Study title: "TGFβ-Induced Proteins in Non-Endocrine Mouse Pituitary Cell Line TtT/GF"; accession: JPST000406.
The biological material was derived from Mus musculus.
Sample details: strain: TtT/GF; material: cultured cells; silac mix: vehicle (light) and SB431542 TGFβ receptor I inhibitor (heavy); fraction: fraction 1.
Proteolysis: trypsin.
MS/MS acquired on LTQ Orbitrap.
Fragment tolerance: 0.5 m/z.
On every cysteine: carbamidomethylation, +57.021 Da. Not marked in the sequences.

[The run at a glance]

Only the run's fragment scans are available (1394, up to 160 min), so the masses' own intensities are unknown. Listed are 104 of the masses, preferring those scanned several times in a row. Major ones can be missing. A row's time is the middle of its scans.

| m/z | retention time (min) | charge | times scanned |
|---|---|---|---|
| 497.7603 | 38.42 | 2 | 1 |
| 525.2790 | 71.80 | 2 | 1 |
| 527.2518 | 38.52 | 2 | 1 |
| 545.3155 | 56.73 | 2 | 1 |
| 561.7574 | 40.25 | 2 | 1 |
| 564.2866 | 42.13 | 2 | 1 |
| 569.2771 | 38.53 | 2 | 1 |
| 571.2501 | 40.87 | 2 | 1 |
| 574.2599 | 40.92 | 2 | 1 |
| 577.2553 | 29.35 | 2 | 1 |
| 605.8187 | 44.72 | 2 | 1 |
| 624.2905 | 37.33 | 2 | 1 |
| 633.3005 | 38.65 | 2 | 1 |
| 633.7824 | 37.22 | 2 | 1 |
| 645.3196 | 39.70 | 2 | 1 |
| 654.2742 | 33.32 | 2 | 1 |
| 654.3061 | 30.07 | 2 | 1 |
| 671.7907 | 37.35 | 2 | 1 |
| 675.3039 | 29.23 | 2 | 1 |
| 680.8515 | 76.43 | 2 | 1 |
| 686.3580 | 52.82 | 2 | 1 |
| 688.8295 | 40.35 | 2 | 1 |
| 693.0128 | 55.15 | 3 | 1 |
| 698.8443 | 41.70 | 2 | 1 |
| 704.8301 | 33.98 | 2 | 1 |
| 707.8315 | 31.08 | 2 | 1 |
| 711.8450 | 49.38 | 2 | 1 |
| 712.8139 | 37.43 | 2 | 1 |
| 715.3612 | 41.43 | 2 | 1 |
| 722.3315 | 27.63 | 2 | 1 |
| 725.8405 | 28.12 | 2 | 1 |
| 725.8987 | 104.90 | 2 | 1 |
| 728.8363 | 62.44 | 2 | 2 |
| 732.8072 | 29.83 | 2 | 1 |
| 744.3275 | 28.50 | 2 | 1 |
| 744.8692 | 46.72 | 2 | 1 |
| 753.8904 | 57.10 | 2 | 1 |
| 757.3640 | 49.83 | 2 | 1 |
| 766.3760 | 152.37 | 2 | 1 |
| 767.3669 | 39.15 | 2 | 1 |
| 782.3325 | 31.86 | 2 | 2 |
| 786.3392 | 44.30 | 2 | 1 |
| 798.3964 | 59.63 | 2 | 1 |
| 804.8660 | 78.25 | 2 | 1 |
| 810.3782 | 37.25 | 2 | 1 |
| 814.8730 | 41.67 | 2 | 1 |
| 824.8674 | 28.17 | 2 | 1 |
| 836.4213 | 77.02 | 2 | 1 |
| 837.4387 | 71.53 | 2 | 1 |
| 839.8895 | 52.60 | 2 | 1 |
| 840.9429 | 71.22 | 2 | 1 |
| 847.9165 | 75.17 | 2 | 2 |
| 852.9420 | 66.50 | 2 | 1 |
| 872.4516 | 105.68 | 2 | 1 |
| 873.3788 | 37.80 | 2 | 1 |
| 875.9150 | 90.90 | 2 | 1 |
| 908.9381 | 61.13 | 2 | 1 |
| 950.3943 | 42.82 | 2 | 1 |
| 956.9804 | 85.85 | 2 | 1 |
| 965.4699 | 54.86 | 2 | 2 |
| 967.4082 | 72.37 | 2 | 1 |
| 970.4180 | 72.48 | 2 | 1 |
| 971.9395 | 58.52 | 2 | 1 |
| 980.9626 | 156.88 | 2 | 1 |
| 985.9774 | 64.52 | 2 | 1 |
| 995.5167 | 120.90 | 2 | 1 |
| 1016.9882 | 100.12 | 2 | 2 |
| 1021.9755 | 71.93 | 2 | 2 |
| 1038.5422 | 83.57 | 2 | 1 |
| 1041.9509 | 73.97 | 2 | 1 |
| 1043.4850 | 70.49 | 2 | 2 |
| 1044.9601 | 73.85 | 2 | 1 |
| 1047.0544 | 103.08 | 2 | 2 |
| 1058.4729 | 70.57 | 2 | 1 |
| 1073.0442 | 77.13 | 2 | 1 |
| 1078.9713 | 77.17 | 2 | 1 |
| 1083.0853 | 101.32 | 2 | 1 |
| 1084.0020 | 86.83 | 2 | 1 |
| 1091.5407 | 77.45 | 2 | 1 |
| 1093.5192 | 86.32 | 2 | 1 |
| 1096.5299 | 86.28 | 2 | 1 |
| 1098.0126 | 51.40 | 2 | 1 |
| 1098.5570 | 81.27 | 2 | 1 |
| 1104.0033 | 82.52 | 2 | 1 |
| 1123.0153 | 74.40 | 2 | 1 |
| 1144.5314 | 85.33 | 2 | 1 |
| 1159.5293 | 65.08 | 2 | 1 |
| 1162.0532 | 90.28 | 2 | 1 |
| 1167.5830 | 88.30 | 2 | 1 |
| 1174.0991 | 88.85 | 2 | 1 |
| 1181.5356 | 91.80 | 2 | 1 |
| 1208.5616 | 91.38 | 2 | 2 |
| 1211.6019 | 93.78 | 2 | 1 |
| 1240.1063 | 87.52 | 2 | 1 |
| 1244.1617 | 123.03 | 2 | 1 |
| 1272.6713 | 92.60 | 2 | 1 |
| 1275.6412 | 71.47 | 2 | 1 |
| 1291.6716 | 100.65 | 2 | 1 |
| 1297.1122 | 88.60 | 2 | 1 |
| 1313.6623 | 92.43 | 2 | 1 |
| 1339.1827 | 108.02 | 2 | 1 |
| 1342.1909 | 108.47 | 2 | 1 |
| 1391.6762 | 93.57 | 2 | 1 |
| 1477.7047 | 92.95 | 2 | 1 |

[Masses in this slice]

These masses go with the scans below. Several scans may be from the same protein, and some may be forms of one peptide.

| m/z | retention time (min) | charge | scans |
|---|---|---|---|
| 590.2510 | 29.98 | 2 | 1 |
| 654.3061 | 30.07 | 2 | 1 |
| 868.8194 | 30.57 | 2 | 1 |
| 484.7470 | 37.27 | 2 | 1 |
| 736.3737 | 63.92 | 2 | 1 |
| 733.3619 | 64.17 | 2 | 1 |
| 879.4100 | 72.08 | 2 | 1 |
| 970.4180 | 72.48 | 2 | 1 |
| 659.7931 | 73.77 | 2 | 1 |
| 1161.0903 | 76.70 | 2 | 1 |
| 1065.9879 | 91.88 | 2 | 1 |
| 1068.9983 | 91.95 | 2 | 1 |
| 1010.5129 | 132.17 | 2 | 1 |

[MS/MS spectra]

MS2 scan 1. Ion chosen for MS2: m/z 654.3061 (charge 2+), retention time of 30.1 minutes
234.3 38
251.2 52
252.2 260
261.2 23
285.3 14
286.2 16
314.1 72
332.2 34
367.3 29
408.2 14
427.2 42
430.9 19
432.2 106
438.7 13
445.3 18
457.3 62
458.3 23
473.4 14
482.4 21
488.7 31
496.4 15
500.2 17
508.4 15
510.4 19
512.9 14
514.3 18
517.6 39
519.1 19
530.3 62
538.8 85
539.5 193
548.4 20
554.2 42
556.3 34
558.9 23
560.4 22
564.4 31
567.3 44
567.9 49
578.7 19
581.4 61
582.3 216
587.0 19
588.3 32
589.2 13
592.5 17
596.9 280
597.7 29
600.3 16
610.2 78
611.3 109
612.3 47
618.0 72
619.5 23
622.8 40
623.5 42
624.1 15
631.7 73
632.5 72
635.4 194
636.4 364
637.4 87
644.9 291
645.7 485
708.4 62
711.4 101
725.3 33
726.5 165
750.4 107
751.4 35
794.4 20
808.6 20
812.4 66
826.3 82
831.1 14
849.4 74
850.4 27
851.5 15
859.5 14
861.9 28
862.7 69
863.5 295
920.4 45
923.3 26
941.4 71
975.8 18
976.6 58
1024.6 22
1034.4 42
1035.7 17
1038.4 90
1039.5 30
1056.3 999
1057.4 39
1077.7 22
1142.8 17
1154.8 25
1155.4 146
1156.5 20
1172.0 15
Best hit: DDTLHETEDVK(+6)
Estimated confidence: 0.99
Fragment assignments: 252.2 (y2), 367.3 (y3), 726.5 (y6), 863.5 (y7), 432.2 (y7^2+), 976.6 (y8), 1077.7 (y9), 539.5 (y9^2+), 596.9 (y10^2+), 332.2 (b3), 582.3 (b5), 711.4 (b6), 812.4 (b7), 941.4 (b8), 1056.3 (b9), 1155.4 (b10), 234.3 (y2-H2O), 708.4 (y6-H2O), 314.1 (b3-H2O), 427.2 (b4-H2O), 564.4 (b5-H2O), 1038.4 (b9-H2O), 645.7 (prec-H2O^2+), 1039.5 (b9-H2O isotope), 1057.4 (b9 isotope), 1156.5 (b10 isotope)

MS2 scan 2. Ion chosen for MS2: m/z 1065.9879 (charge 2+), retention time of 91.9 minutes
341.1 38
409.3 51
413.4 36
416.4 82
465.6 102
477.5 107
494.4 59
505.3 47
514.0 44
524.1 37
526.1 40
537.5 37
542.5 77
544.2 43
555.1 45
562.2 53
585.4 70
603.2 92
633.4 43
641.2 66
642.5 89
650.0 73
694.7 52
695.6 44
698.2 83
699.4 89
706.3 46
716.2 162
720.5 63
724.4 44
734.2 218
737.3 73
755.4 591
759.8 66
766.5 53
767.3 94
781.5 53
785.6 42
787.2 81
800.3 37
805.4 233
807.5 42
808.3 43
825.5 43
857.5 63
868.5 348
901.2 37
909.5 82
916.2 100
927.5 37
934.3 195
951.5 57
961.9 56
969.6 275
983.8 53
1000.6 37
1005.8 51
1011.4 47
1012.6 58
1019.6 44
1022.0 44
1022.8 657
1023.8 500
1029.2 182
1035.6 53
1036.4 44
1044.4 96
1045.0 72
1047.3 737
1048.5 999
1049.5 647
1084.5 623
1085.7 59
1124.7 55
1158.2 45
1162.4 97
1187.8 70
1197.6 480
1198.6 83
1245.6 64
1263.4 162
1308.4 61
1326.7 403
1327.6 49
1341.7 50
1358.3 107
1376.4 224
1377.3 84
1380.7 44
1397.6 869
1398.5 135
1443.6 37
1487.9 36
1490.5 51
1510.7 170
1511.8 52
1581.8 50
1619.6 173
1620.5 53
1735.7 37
Best hit: TAFDDAIAELDTLNEDSYK
Estimated confidence: 0.99
Fragment assignments: 641.2 (y5), 755.4 (y6), 868.5 (y7), 969.6 (y8), 1084.5 (y9), 1197.6 (y10), 1326.7 (y11), 1397.6 (y12), 699.4 (y12^2+), 1510.7 (y13), 1581.8 (y14), 734.2 (b7), 805.4 (b8), 934.3 (b9), 1047.3 (b10), 1162.4 (b11), 1263.4 (b12), 1376.4 (b13), 1619.6 (b15), 737.3 (y6-H2O), 951.5 (y8-H2O), 1380.7 (y12-NH3), 603.2 (b6-H2O), 716.2 (b7-H2O), 787.2 (b8-H2O), 1245.6 (b12-H2O), 706.3 (a7), 1085.7 (y9 isotope), 1198.6 (y10 isotope), 1327.6 (y11 isotope), 1377.3 (b13 isotope), 1398.5 (y12 isotope), 1511.8 (y13 isotope), 1620.5 (b15 isotope)

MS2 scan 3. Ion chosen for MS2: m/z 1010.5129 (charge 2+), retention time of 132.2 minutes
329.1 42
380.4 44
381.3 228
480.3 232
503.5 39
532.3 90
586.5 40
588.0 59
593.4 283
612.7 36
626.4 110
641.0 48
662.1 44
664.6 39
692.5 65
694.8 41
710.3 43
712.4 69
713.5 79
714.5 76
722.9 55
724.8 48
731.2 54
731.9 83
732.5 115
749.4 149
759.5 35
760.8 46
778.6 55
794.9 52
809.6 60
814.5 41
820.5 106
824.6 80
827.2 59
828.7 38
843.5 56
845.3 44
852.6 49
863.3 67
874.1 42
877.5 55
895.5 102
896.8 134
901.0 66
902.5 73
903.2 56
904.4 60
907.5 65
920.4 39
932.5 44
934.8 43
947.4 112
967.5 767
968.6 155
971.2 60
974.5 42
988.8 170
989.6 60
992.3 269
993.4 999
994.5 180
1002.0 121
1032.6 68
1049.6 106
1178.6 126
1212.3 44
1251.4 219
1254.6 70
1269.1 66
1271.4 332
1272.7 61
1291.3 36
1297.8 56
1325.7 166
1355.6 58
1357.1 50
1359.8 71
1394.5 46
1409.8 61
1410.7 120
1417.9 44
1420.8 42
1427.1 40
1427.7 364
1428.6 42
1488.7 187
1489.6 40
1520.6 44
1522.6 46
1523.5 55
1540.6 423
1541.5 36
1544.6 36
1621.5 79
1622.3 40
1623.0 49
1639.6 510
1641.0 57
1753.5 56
Best hit: DGVFLYFEDNAGVIVNNK(+6)
Estimated confidence: 0.99
Fragment assignments: 381.3 (y3), 480.3 (y4), 593.4 (y5), 692.5 (y6), 749.4 (y7), 820.5 (y8), 1049.6 (y10), 1178.6 (y11), 1325.7 (y12), 1488.7 (y13), 532.3 (b5), 1271.4 (b11), 1427.7 (b13), 1540.6 (b14), 1639.6 (b15), 732.5 (y7-NH3), 1032.6 (y10-NH3), 1254.6 (b11-NH3), 1410.7 (b13-NH3), 814.5 (a7), 1428.6 (b13 isotope), 1489.6 (y13 isotope), 1541.5 (b14 isotope)

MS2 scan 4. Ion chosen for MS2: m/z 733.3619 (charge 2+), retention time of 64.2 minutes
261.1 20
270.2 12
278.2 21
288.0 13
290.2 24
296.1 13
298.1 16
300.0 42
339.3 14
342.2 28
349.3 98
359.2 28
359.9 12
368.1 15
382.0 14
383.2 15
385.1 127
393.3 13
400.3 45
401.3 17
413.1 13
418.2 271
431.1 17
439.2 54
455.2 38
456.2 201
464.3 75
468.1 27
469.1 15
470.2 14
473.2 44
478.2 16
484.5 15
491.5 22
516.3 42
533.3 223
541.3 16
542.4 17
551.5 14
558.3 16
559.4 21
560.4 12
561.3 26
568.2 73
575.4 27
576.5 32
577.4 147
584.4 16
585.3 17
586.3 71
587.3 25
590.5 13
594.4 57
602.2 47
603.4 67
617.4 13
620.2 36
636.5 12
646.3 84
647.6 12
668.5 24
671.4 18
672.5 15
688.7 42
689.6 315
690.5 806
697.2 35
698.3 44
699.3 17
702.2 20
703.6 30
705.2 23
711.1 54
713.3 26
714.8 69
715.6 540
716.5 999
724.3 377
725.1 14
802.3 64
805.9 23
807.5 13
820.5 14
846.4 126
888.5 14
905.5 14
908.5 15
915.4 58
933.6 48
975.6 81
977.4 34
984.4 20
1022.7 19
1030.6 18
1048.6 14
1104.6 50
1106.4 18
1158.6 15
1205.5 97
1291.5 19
Best hit: FLTEELSLDQDR
Estimated confidence: 0.99
Fragment assignments: 290.2 (y2), 418.2 (y3), 533.3 (y4), 646.3 (y5), 846.4 (y7), 975.6 (y8), 1104.6 (y9), 1205.5 (y10), 603.4 (y10^2+), 620.2 (b5), 933.6 (b8), 400.3 (y3-H2O), 516.3 (y4-NH3), 473.2 (b4-H2O), 602.2 (b5-H2O), 802.3 (b7-H2O), 915.4 (b8-H2O), 724.3 (prec-H2O^2+), 401.3 (y3-H2O isotope)

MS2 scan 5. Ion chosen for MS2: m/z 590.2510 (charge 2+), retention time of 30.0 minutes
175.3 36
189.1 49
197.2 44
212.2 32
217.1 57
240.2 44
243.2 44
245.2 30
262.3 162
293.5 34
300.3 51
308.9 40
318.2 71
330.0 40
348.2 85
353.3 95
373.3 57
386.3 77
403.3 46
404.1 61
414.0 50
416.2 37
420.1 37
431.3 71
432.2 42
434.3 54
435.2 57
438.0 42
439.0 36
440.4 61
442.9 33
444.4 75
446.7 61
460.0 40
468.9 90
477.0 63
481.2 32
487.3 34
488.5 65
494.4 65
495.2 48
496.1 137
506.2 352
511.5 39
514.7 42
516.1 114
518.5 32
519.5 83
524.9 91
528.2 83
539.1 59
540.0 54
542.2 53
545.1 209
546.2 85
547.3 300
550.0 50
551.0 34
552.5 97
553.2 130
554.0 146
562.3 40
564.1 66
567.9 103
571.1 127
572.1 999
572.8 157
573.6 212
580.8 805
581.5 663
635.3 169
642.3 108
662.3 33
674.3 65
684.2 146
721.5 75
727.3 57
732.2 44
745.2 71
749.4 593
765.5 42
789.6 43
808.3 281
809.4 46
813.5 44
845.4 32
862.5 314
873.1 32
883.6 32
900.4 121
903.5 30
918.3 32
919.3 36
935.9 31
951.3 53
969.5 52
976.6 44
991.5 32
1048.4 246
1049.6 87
Best hit: MGELNEDESR
Estimated confidence: 0.99
Fragment assignments: 175.3 (y1), 262.3 (y2), 506.2 (y4), 635.3 (y5), 749.4 (y6), 862.5 (y7), 991.5 (y8), 1048.4 (y9), 524.9 (y9^2+), 189.1 (b2), 431.3 (b4), 545.1 (b5), 674.3 (b6), 918.3 (b8), 245.2 (y2-NH3), 373.3 (y3-H2O), 300.3 (b3-H2O), 528.2 (b5-NH3), 900.4 (b8-H2O), 403.3 (a4), 580.8 (prec-H2O^2+), 546.2 (b5 isotope), 1049.6 (y9 isotope)

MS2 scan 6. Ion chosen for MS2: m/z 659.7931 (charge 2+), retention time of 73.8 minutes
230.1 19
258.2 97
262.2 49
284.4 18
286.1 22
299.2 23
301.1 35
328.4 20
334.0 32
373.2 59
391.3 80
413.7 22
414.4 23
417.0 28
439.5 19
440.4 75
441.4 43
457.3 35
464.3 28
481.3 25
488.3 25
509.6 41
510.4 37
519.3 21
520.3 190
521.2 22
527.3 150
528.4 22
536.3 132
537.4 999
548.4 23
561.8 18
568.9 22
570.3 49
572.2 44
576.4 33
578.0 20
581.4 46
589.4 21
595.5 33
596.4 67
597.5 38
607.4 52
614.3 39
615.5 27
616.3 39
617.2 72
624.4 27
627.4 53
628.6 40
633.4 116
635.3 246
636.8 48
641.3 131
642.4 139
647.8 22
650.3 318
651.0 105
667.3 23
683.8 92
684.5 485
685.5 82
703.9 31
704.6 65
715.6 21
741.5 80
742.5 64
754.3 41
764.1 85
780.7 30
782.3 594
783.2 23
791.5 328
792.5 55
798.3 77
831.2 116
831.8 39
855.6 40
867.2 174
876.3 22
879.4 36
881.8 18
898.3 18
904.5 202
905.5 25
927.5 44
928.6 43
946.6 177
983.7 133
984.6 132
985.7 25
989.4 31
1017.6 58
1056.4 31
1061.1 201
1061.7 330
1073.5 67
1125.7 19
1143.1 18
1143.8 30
Best hit: AWDDFFPGSDR(+6)
Estimated confidence: 0.99
Fragment assignments: 440.4 (y4), 537.4 (y5), 684.5 (y6), 831.2 (y7), 946.6 (y8), 1061.7 (y9), 258.2 (b2), 373.2 (b3), 488.3 (b4), 635.3 (b5), 782.3 (b6), 879.4 (b7), 519.3 (y5-H2O), 520.3 (y5-NH3), 650.3 (prec-H2O^2+), 521.2 (y5-NH3 isotope), 685.5 (y6 isotope), 783.2 (b6 isotope)

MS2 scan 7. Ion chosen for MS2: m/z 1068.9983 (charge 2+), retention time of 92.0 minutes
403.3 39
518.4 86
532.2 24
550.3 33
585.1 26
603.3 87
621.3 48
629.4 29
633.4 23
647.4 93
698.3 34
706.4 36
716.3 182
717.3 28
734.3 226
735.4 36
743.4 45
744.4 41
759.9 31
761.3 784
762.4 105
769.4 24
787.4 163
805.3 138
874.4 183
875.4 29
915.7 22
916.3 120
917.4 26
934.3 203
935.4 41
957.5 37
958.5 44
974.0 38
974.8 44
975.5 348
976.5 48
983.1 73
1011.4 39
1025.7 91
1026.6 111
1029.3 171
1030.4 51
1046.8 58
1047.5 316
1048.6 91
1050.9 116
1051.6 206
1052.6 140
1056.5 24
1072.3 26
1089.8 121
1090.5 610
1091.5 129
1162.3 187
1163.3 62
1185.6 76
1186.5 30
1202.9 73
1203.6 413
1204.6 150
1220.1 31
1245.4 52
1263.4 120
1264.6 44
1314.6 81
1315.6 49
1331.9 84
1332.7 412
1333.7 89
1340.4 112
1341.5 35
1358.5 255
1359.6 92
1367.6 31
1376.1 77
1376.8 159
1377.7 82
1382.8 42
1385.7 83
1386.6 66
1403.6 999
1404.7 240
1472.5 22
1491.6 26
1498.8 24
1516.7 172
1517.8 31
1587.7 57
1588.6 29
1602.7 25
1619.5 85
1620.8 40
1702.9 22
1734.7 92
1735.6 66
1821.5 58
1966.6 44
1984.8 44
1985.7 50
Against scan 2, this peptide measures about 6.02 Da heavier. Recurring here: that scan's b7, b8, b9, b10, b12 and b13. Shifted by that mass: scan 2's y5 to 647.4, y6 to 761.3, y7 to 874.4, y8 to 975.5, y9 to 1090.5.
Best hit: TAFDDAIAELDTLNEDSYK(+6)
Estimated confidence: 0.99
Fragment assignments: 403.3 (y3), 518.4 (y4), 647.4 (y5), 761.3 (y6), 874.4 (y7), 975.5 (y8), 1090.5 (y9), 1203.6 (y10), 1332.7 (y11), 1403.6 (y12), 1516.7 (y13), 1587.7 (y14), 1702.9 (y15), 983.1 (y17^2+), 550.3 (b5), 621.3 (b6), 734.3 (b7), 805.3 (b8), 934.3 (b9), 1047.5 (b10), 1263.4 (b12), 1376.8 (b13), 1734.7 (b16), 1984.8 (b18), 743.4 (y6-H2O), 957.5 (y8-H2O), 958.5 (y8-NH3), 1185.6 (y10-H2O), 1314.6 (y11-H2O), 1385.7 (y12-H2O), 1498.8 (y13-H2O), 532.2 (b5-H2O), 603.3 (b6-H2O), 716.3 (b7-H2O), 787.4 (b8-H2O), 916.3 (b9-H2O), 1602.7 (b15-NH3), 706.4 (a7), 717.3 (b7-H2O isotope), 735.4 (b7 isotope), 762.4 (y6 isotope), 875.4 (y7 isotope), 917.4 (b9-H2O isotope), 935.4 (b9 isotope), 976.5 (y8 isotope), 1048.6 (b10 isotope), 1091.5 (y9 isotope), 1204.6 (y10 isotope), 1264.6 (b12 isotope), 1333.7 (y11 isotope), 1377.7 (b13 isotope), 1404.7 (y12 isotope), 1517.8 (y13 isotope), 1588.6 (y14 isotope), 1735.6 (b16 isotope), 1985.7 (b18 isotope)

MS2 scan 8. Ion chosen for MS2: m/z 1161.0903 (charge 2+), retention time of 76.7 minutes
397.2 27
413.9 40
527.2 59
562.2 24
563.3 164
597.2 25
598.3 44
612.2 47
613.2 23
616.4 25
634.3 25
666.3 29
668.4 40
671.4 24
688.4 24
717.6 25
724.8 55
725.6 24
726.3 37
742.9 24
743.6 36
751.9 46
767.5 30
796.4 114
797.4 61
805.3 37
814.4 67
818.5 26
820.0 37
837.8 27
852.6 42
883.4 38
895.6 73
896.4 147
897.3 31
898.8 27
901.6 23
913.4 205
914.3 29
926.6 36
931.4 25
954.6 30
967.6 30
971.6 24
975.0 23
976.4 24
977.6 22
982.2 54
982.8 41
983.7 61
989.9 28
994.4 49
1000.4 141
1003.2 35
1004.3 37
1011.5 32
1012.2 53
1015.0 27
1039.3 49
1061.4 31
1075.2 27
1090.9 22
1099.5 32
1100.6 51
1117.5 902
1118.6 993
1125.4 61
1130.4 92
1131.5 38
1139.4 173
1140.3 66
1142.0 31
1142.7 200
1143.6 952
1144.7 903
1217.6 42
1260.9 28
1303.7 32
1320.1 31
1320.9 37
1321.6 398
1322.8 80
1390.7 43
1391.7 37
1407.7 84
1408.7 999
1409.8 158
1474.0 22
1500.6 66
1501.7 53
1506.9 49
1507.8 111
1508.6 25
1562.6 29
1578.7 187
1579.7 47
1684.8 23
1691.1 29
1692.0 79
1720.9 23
Best hit: ENCLILAVSPANSDLANSDALK(+6)
Estimated confidence: 0.90
Fragment assignments: 1321.6 (y13), 1408.7 (y14), 1507.8 (y15), 1578.7 (y16), 814.4 (b7), 913.4 (b8), 1000.4 (b9), 1390.7 (y14-H2O), 612.2 (b5-H2O), 726.3 (b6-NH3), 796.4 (b7-H2O), 896.4 (b8-NH3), 897.3 (b8-NH3 isotope), 914.3 (b8 isotope), 1322.8 (y13 isotope), 1391.7 (y14-H2O isotope), 1409.8 (y14 isotope)

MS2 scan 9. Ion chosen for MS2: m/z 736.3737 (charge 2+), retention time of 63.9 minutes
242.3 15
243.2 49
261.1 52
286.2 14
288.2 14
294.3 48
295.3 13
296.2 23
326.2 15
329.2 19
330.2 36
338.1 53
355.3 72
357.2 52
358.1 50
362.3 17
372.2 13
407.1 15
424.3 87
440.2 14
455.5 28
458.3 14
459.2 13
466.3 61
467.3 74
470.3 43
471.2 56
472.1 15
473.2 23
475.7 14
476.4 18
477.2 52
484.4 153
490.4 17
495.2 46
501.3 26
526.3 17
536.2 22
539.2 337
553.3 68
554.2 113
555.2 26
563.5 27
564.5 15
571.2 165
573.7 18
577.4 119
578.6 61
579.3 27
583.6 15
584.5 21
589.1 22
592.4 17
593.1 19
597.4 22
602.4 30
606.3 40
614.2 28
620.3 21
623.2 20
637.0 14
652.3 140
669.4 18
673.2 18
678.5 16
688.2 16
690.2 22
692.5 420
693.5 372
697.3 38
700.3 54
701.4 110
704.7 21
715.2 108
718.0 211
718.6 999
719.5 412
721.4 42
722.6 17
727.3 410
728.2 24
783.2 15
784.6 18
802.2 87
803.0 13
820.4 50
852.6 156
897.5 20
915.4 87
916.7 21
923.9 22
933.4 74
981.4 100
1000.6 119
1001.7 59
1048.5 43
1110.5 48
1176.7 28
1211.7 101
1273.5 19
Relative to scan 4, the neutral mass is about 6.02 Da heavier. Shared peaks include that scan's b5 and b8. Shifted by that mass: that scan's y2 to 296.2, y3 to 424.3, y4 to 539.2, y5 to 652.3, y7 to 852.6.
Best hit: FLTEELSLDQDR(+6)
Estimated confidence: 0.99
Fragment assignments: 296.2 (y2), 424.3 (y3), 539.2 (y4), 652.3 (y5), 852.6 (y7), 981.4 (y8), 1110.5 (y9), 1211.7 (y10), 606.3 (y10^2+), 261.1 (b2), 620.3 (b5), 820.4 (b7), 933.4 (b8), 1048.5 (b9), 1176.7 (b10), 721.4 (y6-H2O), 243.2 (b2-H2O), 473.2 (b4-H2O), 602.4 (b5-H2O), 715.2 (b6-H2O), 802.2 (b7-H2O), 915.4 (b8-H2O), 727.3 (prec-H2O^2+)

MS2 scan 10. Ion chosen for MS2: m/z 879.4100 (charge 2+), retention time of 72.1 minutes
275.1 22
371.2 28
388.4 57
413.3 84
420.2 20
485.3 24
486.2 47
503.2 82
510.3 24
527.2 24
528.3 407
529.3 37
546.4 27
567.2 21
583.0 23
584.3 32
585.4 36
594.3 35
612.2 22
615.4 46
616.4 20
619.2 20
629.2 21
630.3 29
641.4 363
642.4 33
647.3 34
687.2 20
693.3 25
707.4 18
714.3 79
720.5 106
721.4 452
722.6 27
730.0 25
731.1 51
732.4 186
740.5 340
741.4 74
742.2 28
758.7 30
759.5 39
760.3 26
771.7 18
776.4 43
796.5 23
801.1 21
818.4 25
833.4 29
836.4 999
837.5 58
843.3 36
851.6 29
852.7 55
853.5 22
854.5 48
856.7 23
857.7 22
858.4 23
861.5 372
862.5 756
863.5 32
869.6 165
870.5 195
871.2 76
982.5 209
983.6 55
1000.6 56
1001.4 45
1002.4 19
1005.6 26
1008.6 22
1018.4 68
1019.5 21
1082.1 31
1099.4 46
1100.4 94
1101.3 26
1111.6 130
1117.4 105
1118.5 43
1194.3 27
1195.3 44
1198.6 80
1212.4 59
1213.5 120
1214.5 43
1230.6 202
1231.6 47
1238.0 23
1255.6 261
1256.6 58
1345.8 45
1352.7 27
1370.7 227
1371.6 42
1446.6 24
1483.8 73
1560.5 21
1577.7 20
Best hit: CNLDGSELEVIDTMR(+6)
Estimated confidence: 0.99
Fragment assignments: 413.3 (y3), 528.3 (y4), 641.4 (y5), 740.5 (y6), 869.6 (y7), 982.5 (y8), 1111.6 (y9), 1198.6 (y10), 1255.6 (y11), 1370.7 (y12), 1483.8 (y13), 275.1 (b2), 503.2 (b4), 647.3 (b6), 776.4 (b7), 1018.4 (b9), 1117.4 (b10), 1230.6 (b11), 1577.7 (b14), 510.3 (y4-H2O), 1352.7 (y12-H2O), 371.2 (b3-NH3), 485.3 (b4-H2O), 486.2 (b4-NH3), 629.2 (b6-H2O), 630.3 (b6-NH3), 1099.4 (b10-H2O), 1100.4 (b10-NH3), 1213.5 (b11-NH3), 619.2 (a6), 870.5 (prec-H2O^2+), 529.3 (y4 isotope), 642.4 (y5 isotope), 741.4 (y6 isotope), 983.6 (y8 isotope), 1019.5 (b9 isotope), 1101.3 (b10-NH3 isotope), 1118.5 (b10 isotope), 1214.5 (b11-NH3 isotope), 1231.6 (b11 isotope), 1256.6 (y11 isotope), 1371.6 (y12 isotope)

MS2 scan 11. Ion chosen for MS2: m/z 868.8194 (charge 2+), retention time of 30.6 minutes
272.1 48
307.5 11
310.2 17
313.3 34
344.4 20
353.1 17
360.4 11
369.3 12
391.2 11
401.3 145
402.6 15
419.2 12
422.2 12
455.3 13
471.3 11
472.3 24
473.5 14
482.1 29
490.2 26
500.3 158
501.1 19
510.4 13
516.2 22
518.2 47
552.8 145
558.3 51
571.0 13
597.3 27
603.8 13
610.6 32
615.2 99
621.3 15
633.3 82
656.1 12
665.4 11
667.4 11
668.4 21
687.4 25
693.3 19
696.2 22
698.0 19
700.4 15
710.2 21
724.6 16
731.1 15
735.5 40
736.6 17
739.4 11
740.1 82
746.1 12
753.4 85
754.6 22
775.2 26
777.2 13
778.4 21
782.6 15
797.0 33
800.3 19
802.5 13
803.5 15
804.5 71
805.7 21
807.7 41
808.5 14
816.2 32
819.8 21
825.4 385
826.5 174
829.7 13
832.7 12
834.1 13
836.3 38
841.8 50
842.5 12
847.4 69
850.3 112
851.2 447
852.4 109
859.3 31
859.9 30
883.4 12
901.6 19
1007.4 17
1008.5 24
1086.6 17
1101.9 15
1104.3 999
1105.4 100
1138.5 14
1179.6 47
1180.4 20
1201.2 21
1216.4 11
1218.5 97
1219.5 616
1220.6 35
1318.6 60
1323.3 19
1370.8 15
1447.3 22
Best hit: ECEVDPCCEGSTCK(+6)
Estimated confidence: 0.99
Fragment assignments: 313.3 (y2), 558.3 (y5), 687.4 (y6), 847.4 (y7), 1104.3 (y9), 552.8 (y9^2+), 1219.5 (y10), 1318.6 (y11), 804.5 (y13^2+), 518.2 (b4), 633.3 (b5), 272.1 (b2-H2O), 401.3 (b3-H2O), 500.3 (b4-H2O), 615.2 (b5-H2O), 1218.5 (b10-H2O), 490.2 (a4), 859.9 (prec-H2O^2+), 501.1 (b4-H2O isotope), 1105.4 (y9 isotope), 1220.6 (y10 isotope)

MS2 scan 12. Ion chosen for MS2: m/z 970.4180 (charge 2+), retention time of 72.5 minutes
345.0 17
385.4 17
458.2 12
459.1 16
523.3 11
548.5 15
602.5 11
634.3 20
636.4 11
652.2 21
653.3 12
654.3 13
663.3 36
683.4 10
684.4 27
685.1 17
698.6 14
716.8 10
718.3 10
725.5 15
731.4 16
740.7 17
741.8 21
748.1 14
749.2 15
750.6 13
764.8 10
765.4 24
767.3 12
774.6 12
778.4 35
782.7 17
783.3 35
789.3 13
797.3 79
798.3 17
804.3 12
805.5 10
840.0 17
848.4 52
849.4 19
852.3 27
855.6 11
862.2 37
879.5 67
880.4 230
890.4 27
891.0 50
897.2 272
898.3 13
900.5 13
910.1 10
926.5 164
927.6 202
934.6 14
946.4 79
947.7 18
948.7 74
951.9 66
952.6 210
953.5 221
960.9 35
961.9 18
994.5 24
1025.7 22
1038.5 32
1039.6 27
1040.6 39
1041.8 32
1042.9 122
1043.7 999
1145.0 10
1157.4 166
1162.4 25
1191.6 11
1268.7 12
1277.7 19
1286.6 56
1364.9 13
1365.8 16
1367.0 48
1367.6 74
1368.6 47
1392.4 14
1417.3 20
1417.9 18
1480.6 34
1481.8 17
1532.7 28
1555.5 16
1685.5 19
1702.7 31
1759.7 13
Best hit: MLYDMENPPADDYFGR(+6)
Estimated confidence: 0.99
Fragment assignments: 663.3 (y5), 778.4 (y6), 946.4 (y8), 1043.7 (y9), 1157.4 (y10), 1286.6 (y11), 1532.7 (y13), 848.4 (y14^2+), 783.3 (b6), 897.2 (b7), 994.5 (b8), 1162.4 (b10), 1702.7 (b14), 1025.7 (y9-H2O), 765.4 (b6-H2O), 880.4 (b7-NH3), 898.3 (b7 isotope)

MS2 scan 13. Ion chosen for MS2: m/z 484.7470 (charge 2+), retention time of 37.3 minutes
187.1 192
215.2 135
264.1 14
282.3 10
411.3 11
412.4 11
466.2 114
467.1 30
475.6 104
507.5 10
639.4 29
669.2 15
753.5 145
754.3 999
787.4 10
Best hit: TIDDLEEK(+6)
Estimated confidence: 0.99
Fragment assignments: 282.3 (y2), 411.3 (y3), 639.4 (y5), 754.3 (y6), 215.2 (b2), 187.1 (a2), 475.6 (prec-H2O^2+)

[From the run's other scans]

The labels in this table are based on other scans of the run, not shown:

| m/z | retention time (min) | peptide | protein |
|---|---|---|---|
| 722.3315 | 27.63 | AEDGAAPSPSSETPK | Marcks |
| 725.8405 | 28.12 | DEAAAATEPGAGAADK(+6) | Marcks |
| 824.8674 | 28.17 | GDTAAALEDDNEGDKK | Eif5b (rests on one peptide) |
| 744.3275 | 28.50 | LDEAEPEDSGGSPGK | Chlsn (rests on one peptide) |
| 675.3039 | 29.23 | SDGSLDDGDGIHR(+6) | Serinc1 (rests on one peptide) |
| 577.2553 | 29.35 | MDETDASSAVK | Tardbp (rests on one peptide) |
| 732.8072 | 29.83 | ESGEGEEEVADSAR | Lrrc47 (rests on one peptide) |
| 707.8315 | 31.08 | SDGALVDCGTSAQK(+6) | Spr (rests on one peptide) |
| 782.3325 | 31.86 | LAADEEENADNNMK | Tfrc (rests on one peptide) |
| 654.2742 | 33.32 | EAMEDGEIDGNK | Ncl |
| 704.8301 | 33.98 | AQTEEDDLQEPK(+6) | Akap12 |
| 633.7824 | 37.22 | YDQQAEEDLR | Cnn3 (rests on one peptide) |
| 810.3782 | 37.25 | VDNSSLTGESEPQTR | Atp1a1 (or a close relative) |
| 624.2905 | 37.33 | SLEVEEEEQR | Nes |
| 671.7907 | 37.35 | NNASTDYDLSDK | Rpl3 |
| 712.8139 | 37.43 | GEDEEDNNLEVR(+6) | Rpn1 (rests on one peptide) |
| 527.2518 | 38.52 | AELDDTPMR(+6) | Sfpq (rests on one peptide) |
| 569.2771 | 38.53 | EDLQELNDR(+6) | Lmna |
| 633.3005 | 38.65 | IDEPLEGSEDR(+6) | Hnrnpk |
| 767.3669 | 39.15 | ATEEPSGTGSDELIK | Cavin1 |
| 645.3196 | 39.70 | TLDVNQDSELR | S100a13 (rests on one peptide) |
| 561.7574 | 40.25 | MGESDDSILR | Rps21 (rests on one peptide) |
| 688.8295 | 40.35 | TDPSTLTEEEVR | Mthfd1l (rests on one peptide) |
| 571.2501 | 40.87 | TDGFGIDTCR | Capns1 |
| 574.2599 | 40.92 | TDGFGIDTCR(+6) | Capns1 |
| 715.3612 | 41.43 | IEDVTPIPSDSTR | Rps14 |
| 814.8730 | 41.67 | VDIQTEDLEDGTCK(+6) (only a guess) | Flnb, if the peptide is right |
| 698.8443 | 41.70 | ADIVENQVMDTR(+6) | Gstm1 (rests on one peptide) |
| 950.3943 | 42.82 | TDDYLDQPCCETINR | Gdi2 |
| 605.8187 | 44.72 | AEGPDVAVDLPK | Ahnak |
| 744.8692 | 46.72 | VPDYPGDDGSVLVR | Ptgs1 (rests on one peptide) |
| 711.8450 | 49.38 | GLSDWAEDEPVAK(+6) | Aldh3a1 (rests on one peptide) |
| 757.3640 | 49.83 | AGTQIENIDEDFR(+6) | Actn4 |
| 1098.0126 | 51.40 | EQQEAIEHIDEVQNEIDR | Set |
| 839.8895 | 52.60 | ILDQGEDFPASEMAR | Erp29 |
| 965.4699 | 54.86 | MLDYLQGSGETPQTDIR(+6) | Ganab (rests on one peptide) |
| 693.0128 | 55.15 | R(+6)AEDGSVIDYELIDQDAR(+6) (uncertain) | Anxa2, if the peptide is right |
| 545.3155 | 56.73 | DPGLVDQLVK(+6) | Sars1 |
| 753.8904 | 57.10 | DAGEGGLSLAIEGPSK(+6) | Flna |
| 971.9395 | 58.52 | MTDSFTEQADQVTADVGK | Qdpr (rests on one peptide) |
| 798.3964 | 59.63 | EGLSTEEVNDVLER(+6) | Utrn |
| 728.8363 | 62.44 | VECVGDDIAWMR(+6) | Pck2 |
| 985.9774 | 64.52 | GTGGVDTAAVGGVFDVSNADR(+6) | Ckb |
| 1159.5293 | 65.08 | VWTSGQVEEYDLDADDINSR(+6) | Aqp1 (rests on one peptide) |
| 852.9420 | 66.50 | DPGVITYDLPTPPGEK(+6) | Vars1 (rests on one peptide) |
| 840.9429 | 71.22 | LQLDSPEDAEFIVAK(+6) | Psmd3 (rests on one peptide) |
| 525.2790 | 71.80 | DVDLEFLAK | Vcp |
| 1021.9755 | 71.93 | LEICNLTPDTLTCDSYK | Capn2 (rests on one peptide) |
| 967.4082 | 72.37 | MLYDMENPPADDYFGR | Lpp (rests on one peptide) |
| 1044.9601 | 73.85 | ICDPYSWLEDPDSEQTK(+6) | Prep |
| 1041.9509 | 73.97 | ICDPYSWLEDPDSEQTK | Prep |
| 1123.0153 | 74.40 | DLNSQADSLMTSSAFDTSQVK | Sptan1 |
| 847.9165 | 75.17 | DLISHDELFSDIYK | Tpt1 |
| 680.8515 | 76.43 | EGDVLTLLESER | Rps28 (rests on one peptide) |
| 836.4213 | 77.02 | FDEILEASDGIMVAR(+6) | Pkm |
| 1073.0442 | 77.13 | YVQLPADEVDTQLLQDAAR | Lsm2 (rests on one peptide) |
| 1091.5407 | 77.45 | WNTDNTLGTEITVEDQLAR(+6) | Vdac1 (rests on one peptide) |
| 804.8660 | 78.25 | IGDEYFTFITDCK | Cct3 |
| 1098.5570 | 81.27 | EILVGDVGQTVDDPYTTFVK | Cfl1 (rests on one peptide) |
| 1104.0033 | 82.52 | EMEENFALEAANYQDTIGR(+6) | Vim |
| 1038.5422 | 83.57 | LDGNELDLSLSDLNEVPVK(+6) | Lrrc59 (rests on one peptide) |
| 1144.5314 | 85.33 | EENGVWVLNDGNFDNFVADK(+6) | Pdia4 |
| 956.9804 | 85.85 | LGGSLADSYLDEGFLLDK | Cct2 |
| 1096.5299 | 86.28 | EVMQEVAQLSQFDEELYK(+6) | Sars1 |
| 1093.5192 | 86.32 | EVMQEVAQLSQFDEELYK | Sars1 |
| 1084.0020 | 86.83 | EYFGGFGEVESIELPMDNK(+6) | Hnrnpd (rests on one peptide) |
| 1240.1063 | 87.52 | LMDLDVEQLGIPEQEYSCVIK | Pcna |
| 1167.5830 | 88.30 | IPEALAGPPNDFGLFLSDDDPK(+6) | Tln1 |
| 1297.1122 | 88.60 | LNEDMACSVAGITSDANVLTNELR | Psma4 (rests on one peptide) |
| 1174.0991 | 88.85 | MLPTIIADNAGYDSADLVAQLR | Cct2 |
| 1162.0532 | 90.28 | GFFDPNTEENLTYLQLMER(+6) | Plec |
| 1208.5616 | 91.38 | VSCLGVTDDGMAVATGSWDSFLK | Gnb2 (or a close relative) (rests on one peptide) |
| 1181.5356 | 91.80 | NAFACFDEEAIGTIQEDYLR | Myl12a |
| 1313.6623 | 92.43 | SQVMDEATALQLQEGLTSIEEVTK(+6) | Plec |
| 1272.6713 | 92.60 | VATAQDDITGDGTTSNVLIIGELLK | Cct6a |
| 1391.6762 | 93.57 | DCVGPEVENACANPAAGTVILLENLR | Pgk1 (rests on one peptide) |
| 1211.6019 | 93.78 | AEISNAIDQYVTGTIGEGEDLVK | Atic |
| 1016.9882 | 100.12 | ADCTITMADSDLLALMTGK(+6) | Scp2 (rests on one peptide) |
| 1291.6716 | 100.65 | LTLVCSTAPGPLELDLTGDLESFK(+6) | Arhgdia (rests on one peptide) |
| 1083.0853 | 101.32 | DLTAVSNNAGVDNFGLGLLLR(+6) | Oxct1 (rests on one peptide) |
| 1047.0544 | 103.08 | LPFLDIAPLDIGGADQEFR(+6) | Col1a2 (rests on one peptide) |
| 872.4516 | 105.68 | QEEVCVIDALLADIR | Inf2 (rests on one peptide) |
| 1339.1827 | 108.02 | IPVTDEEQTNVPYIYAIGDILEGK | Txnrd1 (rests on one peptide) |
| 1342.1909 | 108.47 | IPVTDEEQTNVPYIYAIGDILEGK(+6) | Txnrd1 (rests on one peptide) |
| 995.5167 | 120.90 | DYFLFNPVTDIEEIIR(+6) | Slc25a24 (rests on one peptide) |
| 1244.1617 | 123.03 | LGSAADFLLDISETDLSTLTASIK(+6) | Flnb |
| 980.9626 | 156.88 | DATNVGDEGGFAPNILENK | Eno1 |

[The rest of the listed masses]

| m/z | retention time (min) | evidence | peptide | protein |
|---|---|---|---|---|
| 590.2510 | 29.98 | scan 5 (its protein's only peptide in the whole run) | MGELNEDESR | Syne2 (rests on one peptide) |
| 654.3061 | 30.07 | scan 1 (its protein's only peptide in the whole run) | DDTLHETEDVK(+6) | Uqcrb (rests on one peptide) |
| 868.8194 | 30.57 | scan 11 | ECEVDPCCEGSTCK(+6) | Adam9 |
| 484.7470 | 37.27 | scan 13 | TIDDLEEK(+6) | Tpm4 |
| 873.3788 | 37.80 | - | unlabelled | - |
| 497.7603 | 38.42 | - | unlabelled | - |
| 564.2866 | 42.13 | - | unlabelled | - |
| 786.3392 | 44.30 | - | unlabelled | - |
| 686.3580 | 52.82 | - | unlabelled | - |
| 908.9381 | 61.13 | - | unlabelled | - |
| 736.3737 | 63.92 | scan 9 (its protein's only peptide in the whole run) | FLTEELSLDQDR(+6) | glutathione transferase (G3UYJ7) (rests on one peptide) |
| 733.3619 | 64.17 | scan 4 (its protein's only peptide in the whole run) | FLTEELSLDQDR | glutathione transferase (G3UYJ7) (rests on one peptide) |
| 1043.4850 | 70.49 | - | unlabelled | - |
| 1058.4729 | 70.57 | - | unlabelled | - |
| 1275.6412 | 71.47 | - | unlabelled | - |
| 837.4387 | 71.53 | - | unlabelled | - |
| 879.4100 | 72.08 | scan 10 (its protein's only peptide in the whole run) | CNLDGSELEVIDTMR(+6) | Lrp1 (rests on one peptide) |
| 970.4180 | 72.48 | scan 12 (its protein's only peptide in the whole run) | MLYDMENPPADDYFGR(+6) | Lpp (rests on one peptide) |
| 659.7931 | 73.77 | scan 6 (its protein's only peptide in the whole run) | AWDDFFPGSDR(+6) | Arl6ip5 (rests on one peptide) |
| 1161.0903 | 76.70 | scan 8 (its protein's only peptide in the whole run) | ENCLILAVSPANSDLANSDALK(+6) | Dnm1 (rests on one peptide) |
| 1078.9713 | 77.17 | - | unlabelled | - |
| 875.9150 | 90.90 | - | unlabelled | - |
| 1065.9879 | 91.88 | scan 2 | TAFDDAIAELDTLNEDSYK | Ywhag |
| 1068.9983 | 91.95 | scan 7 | TAFDDAIAELDTLNEDSYK(+6) | Ywhag |
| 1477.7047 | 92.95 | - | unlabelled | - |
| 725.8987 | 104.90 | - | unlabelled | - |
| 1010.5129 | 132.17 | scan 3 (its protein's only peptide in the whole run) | DGVFLYFEDNAGVIVNNK(+6) | Rpl23 (rests on one peptide) |
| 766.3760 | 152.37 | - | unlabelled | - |